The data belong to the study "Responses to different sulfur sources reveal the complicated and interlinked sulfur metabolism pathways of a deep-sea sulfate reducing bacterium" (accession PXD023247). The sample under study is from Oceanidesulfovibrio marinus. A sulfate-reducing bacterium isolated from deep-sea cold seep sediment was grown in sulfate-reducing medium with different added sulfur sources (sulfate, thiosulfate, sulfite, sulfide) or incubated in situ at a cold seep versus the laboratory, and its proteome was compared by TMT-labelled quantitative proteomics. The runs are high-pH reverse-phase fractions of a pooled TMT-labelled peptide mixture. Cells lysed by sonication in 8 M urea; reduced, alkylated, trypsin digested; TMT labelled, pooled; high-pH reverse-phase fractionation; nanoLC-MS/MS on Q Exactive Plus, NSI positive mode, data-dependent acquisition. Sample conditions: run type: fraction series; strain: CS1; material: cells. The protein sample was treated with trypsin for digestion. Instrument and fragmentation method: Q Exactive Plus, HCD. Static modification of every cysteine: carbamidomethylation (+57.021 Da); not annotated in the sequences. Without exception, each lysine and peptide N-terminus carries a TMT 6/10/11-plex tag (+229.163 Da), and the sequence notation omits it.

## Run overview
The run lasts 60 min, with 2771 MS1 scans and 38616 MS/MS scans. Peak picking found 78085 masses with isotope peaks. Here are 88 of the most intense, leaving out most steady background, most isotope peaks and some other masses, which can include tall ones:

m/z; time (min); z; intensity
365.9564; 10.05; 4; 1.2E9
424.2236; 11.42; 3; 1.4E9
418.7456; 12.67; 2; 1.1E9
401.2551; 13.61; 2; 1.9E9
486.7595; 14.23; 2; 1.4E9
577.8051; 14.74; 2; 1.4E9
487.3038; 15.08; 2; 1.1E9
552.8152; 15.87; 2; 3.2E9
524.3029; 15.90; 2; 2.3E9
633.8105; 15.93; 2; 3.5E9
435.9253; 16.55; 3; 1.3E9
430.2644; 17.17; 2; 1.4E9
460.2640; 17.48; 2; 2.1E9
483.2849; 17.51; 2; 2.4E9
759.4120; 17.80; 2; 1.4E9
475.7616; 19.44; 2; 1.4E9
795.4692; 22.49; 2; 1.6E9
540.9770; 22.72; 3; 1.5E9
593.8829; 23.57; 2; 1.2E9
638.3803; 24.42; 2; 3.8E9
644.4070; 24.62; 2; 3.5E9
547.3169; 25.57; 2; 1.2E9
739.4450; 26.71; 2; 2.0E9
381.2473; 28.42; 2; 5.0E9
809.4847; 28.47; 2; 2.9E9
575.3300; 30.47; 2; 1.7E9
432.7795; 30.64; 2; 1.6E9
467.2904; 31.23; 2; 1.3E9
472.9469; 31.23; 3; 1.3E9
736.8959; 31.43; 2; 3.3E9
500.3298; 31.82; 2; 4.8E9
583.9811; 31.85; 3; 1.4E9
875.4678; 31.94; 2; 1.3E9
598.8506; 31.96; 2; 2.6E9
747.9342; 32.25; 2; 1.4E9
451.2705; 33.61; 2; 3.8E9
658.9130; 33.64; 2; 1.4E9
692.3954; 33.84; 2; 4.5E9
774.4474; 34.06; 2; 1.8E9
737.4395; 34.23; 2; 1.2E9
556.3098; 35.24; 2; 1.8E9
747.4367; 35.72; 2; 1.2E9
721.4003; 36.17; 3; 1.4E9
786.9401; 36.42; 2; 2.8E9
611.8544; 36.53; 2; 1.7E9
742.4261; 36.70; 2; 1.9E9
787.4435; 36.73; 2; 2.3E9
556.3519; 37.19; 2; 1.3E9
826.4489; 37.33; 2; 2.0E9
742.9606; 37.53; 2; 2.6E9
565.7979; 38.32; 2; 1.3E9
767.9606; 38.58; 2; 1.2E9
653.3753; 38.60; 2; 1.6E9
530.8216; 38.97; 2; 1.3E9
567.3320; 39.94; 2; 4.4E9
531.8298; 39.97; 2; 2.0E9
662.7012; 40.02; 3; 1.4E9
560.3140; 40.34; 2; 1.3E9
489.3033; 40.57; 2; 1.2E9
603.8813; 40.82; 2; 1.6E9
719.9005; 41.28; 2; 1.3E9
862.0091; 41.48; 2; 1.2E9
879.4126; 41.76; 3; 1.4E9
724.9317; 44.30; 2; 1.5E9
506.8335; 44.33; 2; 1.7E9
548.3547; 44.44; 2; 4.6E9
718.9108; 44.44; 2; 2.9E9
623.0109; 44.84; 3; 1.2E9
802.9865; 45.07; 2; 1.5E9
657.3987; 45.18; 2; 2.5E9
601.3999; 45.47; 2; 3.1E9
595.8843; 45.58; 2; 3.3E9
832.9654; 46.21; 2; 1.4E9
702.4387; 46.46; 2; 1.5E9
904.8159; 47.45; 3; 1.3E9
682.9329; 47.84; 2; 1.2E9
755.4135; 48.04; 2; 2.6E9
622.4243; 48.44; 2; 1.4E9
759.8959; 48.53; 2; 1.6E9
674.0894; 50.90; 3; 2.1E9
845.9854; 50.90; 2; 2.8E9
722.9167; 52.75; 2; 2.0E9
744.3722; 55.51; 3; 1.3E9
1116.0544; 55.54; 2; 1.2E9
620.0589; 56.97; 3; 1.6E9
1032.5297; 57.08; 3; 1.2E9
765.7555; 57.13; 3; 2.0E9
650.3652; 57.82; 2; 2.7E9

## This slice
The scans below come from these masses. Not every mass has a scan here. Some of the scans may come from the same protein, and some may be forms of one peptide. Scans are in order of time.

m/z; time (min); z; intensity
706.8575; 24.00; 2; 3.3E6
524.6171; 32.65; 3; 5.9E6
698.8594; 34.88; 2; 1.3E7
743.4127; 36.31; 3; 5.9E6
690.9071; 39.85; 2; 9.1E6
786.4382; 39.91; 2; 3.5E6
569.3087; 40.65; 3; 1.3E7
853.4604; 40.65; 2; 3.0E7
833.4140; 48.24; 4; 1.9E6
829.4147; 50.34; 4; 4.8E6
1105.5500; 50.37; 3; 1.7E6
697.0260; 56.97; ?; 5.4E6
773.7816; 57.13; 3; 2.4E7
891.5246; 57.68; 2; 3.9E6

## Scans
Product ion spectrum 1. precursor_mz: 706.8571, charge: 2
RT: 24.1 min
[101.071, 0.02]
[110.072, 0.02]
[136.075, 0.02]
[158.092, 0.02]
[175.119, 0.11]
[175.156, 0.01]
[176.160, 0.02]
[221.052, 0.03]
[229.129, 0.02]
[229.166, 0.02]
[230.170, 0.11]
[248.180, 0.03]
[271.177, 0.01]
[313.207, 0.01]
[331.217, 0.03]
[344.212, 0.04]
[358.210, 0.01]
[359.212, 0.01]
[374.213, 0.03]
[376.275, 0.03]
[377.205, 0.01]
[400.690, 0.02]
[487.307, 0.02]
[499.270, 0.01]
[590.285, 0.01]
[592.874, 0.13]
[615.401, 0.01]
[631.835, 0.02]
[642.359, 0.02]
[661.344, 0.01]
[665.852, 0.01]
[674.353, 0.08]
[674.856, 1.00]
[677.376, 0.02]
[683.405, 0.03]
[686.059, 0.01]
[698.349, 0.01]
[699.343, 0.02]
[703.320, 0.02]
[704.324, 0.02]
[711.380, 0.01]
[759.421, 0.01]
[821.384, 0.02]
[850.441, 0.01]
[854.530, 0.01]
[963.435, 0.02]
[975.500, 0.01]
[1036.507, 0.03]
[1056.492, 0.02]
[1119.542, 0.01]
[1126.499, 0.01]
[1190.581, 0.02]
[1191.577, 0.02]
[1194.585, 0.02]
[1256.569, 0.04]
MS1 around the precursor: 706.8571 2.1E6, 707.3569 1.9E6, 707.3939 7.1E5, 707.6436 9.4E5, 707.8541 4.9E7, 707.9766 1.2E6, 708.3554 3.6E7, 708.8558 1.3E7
Candidate: M(+15.99)GELFSEQAR 0.90
Ions assigned: 175.119 y1, 374.213 y3, 590.285 y5, 850.441 y7, 1036.507 y9, 377.205 b1, 158.092 y1-NH3, 229.129 y2-NH3, 499.270 b3-CH4SO, 759.421 b5-CH4SO, 975.500 b7-CH4SO, 674.856 precursor-CH4SO++, 698.349 precursor-NH3++, 101.071 imm Q, 230.170 tag ion

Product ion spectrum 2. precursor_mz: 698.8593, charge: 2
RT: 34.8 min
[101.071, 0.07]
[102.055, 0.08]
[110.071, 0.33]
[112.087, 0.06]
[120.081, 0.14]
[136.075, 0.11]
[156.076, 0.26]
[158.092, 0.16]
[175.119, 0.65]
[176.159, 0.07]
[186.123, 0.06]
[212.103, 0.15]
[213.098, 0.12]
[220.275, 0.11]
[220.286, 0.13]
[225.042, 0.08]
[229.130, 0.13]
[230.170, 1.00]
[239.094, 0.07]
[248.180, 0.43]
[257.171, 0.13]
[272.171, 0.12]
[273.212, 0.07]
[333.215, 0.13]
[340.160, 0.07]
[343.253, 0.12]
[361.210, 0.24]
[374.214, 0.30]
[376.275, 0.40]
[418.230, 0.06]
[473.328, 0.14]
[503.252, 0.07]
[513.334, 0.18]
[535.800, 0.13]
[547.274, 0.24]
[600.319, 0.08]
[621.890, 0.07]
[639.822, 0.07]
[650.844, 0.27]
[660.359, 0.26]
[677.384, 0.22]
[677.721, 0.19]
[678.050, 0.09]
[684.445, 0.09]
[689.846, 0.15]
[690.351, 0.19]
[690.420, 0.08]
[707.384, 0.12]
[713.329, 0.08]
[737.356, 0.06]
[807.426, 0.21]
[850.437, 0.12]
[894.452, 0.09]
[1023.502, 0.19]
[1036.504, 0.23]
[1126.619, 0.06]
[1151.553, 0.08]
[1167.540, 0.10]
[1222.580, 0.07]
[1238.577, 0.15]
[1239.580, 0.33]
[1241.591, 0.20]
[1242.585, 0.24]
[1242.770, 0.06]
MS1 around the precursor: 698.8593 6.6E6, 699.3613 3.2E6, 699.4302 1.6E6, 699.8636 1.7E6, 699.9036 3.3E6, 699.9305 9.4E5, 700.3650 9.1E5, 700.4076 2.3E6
Against scan 1, the neutral mass is about 16.00 Da lighter. The peaks in common include that scan's y1, y3, y7 and y9. Moved by the same mass: that scan's b1 to 361.210.
Candidate: MGELFSEQAR 0.99
Ions assigned: 175.119 y1, 374.214 y3, 503.252 y4, 737.356 y6, 850.437 y7, 1036.504 y9, 361.210 b1, 418.230 b2, 547.274 b3, 660.359 b4, 807.426 b5, 894.452 b6, 1023.502 b7, 1151.553 b8, 158.092 y1-NH3, 229.130 y2-NH3, 333.215 a1, 689.846 precursor-H2O++, 690.351 precursor-NH3++, 101.071 imm Q, 102.055 imm E, 112.087 imm R-NH3, 120.081 imm F, 230.170 tag ion

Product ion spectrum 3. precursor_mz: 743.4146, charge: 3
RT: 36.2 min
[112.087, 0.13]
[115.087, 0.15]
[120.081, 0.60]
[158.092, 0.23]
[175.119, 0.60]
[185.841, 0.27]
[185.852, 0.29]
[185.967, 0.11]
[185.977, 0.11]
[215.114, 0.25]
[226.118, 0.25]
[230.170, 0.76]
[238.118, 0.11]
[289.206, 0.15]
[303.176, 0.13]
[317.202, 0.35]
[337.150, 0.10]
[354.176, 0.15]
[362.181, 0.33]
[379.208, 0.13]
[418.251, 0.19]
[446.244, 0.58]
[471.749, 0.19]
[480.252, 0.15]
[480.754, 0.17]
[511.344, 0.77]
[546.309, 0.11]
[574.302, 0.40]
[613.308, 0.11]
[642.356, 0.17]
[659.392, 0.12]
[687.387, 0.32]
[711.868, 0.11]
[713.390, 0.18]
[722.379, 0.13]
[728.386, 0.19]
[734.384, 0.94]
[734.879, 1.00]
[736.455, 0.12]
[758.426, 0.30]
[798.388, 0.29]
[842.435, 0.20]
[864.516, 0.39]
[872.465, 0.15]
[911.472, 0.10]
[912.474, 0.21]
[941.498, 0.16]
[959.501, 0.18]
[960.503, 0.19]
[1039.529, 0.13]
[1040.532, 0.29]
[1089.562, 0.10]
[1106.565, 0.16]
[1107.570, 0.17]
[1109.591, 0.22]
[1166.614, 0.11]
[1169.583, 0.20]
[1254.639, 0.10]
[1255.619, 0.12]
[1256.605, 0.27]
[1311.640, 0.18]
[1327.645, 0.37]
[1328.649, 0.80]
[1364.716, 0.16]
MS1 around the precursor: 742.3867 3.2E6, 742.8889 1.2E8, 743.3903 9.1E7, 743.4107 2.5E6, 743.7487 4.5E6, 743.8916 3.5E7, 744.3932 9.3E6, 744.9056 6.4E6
Candidate: APLPQQPTGPAVEAPLEQR 0.99
Ions assigned: 175.119 y1, 303.176 y2, 642.356 y5, 713.390 y6, 842.435 y7, 941.498 y8, 1109.591 y10, 1166.614 y11, 1364.716 y13, 511.344 b3, 736.455 b5, 864.516 b6, 158.092 y1-NH3, 226.118 GPA internal, 354.176 PQQ internal, 112.087 imm R-NH3, 230.170 tag ion
Probable co-eluting peptide: SEQIANSFFGR, 2+, precursor 742.89. Ions: 379.208 y3, 446.244 b2, 574.302 b3, 613.308 y5, 687.387 b4, 758.426 b5, 798.388 y7, 872.465 b6, 911.472 y8, 959.501 b7, 1039.529 y9, 1106.565 b8

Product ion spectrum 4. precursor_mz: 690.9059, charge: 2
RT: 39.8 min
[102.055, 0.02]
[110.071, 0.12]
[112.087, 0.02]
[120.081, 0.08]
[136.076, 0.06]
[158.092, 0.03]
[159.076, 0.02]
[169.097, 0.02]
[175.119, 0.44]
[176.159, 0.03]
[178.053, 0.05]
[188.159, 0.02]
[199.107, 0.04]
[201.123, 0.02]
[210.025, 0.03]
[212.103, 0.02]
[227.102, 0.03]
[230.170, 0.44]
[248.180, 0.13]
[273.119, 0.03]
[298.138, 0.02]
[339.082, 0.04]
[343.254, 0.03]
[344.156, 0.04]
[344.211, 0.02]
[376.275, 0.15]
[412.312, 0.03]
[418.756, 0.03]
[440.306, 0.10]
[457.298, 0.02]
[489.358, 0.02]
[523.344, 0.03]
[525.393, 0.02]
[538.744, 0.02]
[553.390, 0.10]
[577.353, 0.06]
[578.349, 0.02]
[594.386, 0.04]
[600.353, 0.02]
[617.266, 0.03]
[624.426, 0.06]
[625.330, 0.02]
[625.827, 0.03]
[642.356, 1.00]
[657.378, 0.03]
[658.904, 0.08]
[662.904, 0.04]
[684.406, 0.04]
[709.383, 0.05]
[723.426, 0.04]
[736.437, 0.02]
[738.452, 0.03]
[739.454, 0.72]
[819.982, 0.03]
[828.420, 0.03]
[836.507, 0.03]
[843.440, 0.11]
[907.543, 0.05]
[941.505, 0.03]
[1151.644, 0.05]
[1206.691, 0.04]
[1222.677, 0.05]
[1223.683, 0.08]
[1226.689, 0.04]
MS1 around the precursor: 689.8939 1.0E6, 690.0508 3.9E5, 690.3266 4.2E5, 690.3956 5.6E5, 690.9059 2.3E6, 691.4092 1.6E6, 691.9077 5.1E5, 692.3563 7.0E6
Candidate: PLLADPALADR 0.99
Ions assigned: 175.119 y1, 642.356 y6, 828.420 y8, 941.505 y9, 440.306 b2, 553.390 b3, 624.426 b4, 739.454 b5, 836.507 b6, 907.543 b7, 1206.691 b10, 158.092 y1-NH3, 273.119 y2-NH3, 344.156 y3-NH3, 625.330 y6-NH3, 412.312 a2, 525.393 a3, 169.097 PA internal, 112.087 imm R-NH3, 230.170 tag ion

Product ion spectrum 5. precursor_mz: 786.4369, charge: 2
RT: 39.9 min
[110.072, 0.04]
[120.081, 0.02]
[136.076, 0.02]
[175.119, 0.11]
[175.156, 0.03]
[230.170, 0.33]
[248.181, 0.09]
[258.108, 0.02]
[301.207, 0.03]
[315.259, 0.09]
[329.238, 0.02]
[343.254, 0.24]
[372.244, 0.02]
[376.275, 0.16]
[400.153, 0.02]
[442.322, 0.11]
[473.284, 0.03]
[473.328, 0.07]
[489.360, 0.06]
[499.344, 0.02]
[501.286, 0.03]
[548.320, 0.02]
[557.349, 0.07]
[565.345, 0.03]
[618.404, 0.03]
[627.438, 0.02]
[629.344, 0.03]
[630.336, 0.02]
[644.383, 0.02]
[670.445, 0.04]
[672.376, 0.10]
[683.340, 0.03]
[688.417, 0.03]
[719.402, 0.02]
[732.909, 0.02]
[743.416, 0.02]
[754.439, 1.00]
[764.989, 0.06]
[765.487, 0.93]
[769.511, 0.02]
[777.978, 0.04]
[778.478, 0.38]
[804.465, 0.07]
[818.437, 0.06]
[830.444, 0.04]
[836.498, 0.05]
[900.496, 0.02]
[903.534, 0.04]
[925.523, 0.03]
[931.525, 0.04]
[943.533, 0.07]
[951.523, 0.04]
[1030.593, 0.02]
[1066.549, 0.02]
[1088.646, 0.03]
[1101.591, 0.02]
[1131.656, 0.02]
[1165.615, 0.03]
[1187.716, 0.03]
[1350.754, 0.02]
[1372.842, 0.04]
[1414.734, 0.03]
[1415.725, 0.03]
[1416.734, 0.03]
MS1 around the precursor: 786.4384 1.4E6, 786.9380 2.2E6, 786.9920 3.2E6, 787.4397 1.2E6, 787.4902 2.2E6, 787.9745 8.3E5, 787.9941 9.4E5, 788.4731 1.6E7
Candidate: IVDDASLPPLM(+15.99)R 0.99
Ions assigned: 175.119 y1, 629.344 y5, 900.496 y8, 343.254 b1, 442.322 b2, 557.349 b3, 672.376 b4, 743.416 b5, 830.444 b6, 943.533 b7, 565.345 y5-CH4SO, 836.498 y8-CH4SO, 951.523 y9-CH4SO, 1066.549 y10-CH4SO, 1165.615 y11-CH4SO, 925.523 b7-H2O, 315.259 a1, 644.383 a4, 754.439 precursor-CH4SO++, 230.170 tag ion

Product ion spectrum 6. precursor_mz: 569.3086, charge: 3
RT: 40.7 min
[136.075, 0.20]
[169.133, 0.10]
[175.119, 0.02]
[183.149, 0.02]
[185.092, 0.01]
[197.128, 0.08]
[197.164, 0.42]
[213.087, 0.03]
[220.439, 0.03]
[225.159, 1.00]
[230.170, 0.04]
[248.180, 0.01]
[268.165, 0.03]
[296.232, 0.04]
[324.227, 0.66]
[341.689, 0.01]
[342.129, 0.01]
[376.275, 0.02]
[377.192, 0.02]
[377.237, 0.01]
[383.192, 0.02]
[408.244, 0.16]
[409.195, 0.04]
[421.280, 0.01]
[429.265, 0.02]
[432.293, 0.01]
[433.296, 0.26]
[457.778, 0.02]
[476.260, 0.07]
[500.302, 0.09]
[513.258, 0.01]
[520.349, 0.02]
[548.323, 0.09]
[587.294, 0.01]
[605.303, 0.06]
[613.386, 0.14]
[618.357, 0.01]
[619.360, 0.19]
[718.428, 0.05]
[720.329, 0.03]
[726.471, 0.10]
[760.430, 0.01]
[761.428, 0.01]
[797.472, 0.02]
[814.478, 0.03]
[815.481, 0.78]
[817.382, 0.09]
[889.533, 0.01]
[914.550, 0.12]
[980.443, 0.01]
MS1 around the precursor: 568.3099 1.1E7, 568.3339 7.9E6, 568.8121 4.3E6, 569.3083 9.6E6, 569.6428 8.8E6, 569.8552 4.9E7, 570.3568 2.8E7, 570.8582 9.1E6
Candidate: QAAILYPDEPFGR 0.99
Ions assigned: 175.119 y1, 476.260 y4, 605.303 y5, 720.329 y6, 817.382 y7, 409.195 y7++, 980.443 y8, 429.265 b2, 500.302 b3, 613.386 b4, 726.471 b5, 889.533 b6, 587.294 y5-H2O, 136.075 imm Y, 230.170 tag ion

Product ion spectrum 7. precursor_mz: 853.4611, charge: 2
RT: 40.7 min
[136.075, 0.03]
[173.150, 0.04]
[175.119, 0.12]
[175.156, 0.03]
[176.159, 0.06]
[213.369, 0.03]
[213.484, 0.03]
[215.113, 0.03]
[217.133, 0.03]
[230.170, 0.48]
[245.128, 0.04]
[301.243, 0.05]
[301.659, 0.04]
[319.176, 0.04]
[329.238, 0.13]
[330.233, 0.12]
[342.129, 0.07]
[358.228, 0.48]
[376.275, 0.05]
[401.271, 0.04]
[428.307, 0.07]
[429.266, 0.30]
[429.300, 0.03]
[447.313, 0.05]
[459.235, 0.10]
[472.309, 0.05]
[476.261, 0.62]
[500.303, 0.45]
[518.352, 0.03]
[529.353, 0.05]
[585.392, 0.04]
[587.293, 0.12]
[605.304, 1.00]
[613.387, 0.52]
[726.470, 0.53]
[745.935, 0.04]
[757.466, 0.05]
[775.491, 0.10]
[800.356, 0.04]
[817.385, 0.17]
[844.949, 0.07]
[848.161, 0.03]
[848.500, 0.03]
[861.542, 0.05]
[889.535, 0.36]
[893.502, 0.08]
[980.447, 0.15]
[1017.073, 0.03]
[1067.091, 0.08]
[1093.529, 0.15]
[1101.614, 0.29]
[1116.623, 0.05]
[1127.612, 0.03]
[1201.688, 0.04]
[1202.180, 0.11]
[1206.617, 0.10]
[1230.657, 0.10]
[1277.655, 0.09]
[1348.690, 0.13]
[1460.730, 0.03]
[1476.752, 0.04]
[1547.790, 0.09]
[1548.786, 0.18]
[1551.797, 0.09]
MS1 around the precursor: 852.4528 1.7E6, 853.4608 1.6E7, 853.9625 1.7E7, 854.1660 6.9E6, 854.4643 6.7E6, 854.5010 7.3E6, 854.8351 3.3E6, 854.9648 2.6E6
The same neutral mass as scan 6, in a different charge state and at about the same time. Recurring here: scan 6's b4, b5, b6, y1, y4, y5, y7 and y8.
Candidate: QAAILYPDEPFGR 0.99
Ions assigned: 175.119 y1, 476.261 y4, 605.304 y5, 817.385 y7, 980.447 y8, 1093.529 y9, 1206.617 y10, 1277.655 y11, 1348.690 y12, 358.228 b1, 429.266 b2, 500.303 b3, 613.387 b4, 726.470 b5, 889.535 b6, 1101.614 b8, 1230.657 b9, 215.113 y2-NH3, 459.235 y4-NH3, 587.293 y5-H2O, 800.356 y7-NH3, 330.233 a1, 401.271 a2, 472.309 a3, 585.392 a4, 861.542 a6, 844.949 precursor-NH3++, 217.133 PF-CO internal, 245.128 PF internal, 342.129 PDE internal, 136.075 imm Y, 230.170 tag ion
Probable co-eluting peptide: VVTVEAELNKEDGSLAAK, 3+, precursor 854.17. Ions: 376.275 y1, 428.307 b2, 447.313 y2, 518.352 y3, 529.353 b3, 757.466 b5, 775.491 y6

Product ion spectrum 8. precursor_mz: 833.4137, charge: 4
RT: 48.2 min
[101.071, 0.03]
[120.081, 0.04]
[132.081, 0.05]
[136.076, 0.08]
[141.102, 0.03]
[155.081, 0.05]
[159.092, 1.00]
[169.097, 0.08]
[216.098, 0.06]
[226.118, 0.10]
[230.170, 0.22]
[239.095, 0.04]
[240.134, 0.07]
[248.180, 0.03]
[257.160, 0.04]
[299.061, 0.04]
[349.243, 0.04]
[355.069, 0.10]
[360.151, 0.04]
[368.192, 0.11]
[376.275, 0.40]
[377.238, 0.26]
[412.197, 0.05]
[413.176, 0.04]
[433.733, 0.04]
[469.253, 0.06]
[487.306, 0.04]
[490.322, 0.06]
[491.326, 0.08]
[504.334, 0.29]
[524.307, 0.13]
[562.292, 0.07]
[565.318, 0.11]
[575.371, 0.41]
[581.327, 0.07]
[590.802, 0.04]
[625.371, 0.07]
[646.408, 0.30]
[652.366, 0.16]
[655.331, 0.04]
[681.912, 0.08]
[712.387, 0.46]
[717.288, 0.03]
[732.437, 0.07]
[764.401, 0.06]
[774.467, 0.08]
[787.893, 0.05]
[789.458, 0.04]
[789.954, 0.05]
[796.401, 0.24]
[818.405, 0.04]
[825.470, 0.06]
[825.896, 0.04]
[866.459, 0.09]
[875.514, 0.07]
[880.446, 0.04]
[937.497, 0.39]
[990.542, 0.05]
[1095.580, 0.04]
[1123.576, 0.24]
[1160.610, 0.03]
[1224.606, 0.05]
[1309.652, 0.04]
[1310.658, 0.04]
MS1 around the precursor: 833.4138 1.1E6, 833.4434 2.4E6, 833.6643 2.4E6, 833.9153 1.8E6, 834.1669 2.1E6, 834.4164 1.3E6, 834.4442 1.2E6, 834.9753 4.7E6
Candidate: YTAFPGAWWSGNTAPAAQSM(+15.99)DTQAAQK 0.99
Ions assigned: 376.275 y1, 504.334 y2, 575.371 y3, 646.408 y4, 774.467 y5, 875.514 y6, 990.542 y7, 1224.606 y9, 796.401 y13++, 565.318 b3, 712.387 b4, 866.459 b6, 937.497 b7, 1123.576 b8, 1309.652 b9, 487.306 y2-NH3, 1160.610 y9-CH4SO, 764.401 y13-CH4SO++, 787.893 y13-NH3++, 1095.580 a8, 141.102 AP-CO internal, 155.081 PG internal, 169.097 AP internal, 216.098 NT internal, 226.118 PGA internal, 240.134 APA internal, 360.151 SGNT internal, 368.192 PAAQ internal, 412.197 PGAW internal, 101.071 imm Q, 120.081 imm F, 136.076 imm Y, 159.092 imm W, 230.170 tag ion, 1310.658 b9 isotope

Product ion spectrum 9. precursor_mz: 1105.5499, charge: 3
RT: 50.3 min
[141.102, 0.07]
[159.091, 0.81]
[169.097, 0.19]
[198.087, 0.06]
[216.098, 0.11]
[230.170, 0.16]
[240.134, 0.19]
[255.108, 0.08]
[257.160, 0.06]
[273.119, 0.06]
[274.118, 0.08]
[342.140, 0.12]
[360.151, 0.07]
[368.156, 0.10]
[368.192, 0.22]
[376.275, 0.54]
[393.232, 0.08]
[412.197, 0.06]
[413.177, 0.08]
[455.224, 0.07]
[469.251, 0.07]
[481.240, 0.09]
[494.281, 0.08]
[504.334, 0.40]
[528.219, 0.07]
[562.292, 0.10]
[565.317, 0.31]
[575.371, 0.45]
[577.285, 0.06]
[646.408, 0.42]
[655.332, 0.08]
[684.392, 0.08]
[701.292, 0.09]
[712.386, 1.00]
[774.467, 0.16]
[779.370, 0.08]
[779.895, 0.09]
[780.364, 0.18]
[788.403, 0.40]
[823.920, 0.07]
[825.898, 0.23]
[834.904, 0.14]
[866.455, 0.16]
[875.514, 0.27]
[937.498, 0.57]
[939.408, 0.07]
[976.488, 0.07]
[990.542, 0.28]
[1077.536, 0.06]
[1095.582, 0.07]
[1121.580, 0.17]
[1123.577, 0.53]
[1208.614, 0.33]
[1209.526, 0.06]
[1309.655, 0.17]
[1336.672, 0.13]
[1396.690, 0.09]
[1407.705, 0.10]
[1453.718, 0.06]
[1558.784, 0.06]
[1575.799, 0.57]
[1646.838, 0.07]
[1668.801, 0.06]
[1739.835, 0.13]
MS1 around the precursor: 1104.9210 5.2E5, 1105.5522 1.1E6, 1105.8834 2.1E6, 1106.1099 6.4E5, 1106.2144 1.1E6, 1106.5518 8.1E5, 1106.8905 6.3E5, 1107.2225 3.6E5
Relative to scan 8, the neutral mass is about 16.00 Da lighter. The peaks in common include that scan's b9, y1, y2, y3, y4, y5, y6 and y7. Moved by the same mass, divided by the ion's charge: scan 8's y9 to 1208.614, y13++ to 788.403.
Candidate: YTAFPGAWWSGNTAPAAQSMDTQAAQK 0.99
Ions assigned: 376.275 y1, 504.334 y2, 575.371 y3, 646.408 y4, 774.467 y5, 875.514 y6, 990.542 y7, 1121.580 y8, 1208.614 y9, 1336.672 y10, 1407.705 y11, 1575.799 y13, 788.403 y13++, 1646.838 y14, 823.920 y14++, 393.232 b1, 494.281 b2, 565.317 b3, 712.386 b4, 866.455 b6, 937.498 b7, 1123.577 b8, 1309.655 b9, 1396.690 b10, 1453.718 b11, 1668.801 b13, 1739.835 b14, 1558.784 y13-NH3, 779.895 y13-NH3++, 684.392 a4, 1095.582 a8, 141.102 AP-CO internal, 169.097 AP internal, 198.087 NT-H2O internal, 216.098 NT internal, 240.134 APA internal, 255.108 GNT-H2O internal, 273.119 GNT internal, 274.118 WS internal, 360.151 SGNT internal, 368.192 PAAQ internal, 412.197 PGAW internal, 455.224 PAAQS internal, 159.091 imm W, 230.170 tag ion

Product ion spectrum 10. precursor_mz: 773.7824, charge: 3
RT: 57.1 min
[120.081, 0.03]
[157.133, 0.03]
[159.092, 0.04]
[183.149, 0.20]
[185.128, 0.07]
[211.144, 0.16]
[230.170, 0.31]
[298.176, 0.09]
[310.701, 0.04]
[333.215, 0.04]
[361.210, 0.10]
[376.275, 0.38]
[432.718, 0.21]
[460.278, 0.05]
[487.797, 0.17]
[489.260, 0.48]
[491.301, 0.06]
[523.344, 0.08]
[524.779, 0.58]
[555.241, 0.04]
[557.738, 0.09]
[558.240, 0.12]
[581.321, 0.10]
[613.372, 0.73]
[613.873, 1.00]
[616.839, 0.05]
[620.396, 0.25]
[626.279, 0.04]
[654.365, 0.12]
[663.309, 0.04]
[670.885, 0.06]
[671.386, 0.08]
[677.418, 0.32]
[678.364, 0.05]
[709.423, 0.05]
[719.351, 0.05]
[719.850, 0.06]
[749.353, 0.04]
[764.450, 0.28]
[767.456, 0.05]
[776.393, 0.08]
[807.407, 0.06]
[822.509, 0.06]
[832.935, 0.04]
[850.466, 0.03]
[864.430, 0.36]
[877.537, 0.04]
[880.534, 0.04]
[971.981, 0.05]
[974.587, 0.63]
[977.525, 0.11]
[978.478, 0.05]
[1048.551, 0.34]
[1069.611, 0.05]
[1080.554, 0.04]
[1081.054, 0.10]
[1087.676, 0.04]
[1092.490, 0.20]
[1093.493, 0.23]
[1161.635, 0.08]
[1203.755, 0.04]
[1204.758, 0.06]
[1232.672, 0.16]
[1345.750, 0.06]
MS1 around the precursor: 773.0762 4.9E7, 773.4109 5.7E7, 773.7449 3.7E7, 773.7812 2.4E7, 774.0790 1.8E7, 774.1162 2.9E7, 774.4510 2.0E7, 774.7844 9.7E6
Candidate: YEGVEGLALALPLSGPFK 0.99
Ions assigned: 376.275 y1, 523.344 y2, 620.396 y3, 310.701 y3++, 677.418 y4, 764.450 y5, 877.537 y6, 974.587 y7, 487.797 y7++, 1087.676 y8, 678.364 b4, 807.407 b5, 864.430 b6, 1048.551 b8, 1161.635 b9, 1232.672 b10, 1345.750 b11, 298.176 PLS internal, 120.081 imm F, 230.170 tag ion

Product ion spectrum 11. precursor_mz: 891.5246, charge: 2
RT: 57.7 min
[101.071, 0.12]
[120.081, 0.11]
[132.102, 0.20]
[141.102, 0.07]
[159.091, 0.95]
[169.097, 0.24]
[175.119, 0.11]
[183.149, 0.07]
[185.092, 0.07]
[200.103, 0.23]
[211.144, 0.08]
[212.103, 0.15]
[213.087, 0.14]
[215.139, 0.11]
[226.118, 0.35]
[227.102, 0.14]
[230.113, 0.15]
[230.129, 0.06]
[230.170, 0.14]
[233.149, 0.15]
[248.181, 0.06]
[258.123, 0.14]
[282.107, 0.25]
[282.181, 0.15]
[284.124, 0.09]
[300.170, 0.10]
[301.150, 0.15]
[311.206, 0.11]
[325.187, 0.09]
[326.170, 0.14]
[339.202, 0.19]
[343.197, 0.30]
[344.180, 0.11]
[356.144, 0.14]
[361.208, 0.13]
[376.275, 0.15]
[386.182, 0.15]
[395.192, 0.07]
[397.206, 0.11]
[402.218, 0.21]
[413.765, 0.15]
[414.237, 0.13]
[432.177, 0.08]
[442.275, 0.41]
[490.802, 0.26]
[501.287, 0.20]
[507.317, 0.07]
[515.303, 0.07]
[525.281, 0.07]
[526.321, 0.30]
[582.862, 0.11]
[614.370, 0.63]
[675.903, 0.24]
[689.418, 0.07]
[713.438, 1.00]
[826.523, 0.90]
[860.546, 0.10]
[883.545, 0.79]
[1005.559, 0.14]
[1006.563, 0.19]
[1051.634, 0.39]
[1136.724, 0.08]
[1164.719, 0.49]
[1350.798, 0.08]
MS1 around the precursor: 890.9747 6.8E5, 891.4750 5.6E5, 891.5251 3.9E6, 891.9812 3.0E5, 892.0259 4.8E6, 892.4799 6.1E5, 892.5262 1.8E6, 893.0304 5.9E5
Candidate: GDVLVLGPALWAQTL 0.99
Ions assigned: 132.102 y1, 233.149 y2, 361.208 y3, 402.218 b2, 501.287 b3, 614.370 b4, 713.438 b5, 826.523 b6, 883.545 b7, 1051.634 b9, 1164.719 b10, 1350.798 b11, 215.139 y2-H2O, 343.197 y3-H2O, 344.180 y3-NH3, 414.237 y4-H2O, 1136.724 a10, 141.102 PA-CO internal, 169.097 PA internal, 200.103 AQ internal, 212.103 QT-H2O internal, 226.118 GPA internal, 230.113 QT internal, 230.129 WA-CO internal, 258.123 WA internal, 282.181 PAL internal, 300.170 LW internal, 301.150 AQT internal, 339.202 LGPA internal, 386.182 WAQ internal, 101.071 imm Q, 159.091 imm W, 230.170 tag ion

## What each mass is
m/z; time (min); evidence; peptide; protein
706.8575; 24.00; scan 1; M(+15.99)GELFSEQAR; Leucine-binding protein domain-containing protein (A0A6P1ZBK3)
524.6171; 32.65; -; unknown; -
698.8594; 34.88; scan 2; MGELFSEQAR; Leucine-binding protein domain-containing protein (A0A6P1ZBK3)
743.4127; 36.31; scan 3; APLPQQPTGPAVEAPLEQR; Leucine-binding protein domain-containing protein (A0A6P1ZBK3)
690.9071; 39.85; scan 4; PLLADPALADR; Leucine-binding protein domain-containing protein (A0A6P1ZBK3)
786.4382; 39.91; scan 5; IVDDASLPPLM(+15.99)R; Leucine-binding protein domain-containing protein (A0A6P1ZBK3)
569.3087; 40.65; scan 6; QAAILYPDEPFGR; Leucine-binding protein domain-containing protein (A0A6P1ZBK3)
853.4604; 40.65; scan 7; QAAILYPDEPFGR; Leucine-binding protein domain-containing protein (A0A6P1ZBK3)
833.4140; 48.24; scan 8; YTAFPGAWWSGNTAPAAQSM(+15.99)DTQAAQK; Leucine-binding protein domain-containing protein (A0A6P1ZBK3)
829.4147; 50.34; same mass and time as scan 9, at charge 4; YTAFPGAWWSGNTAPAAQSMDTQAAQK; Leucine-binding protein domain-containing protein (A0A6P1ZBK3)
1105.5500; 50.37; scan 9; YTAFPGAWWSGNTAPAAQSMDTQAAQK; Leucine-binding protein domain-containing protein (A0A6P1ZBK3)
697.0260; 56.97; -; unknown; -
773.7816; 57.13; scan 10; YEGVEGLALALPLSGPFK; Leucine-binding protein domain-containing protein (A0A6P1ZBK3)
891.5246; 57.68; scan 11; GDVLVLGPALWAQTL; Leucine-binding protein domain-containing protein (A0A6P1ZBK3)

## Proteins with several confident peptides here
- Scans 1, 2, 3, 4, 5, 6, 7, 8, 9, 10 and 11: 8 peptides of Leucine-binding protein domain-containing protein (DQK91_20595, A0A6P1ZBK3). These scans cover residues 32-50, 145-156, 261-271, 280-297, 412-424, 426-435, 493-507 and 520-546 of its 650 residues.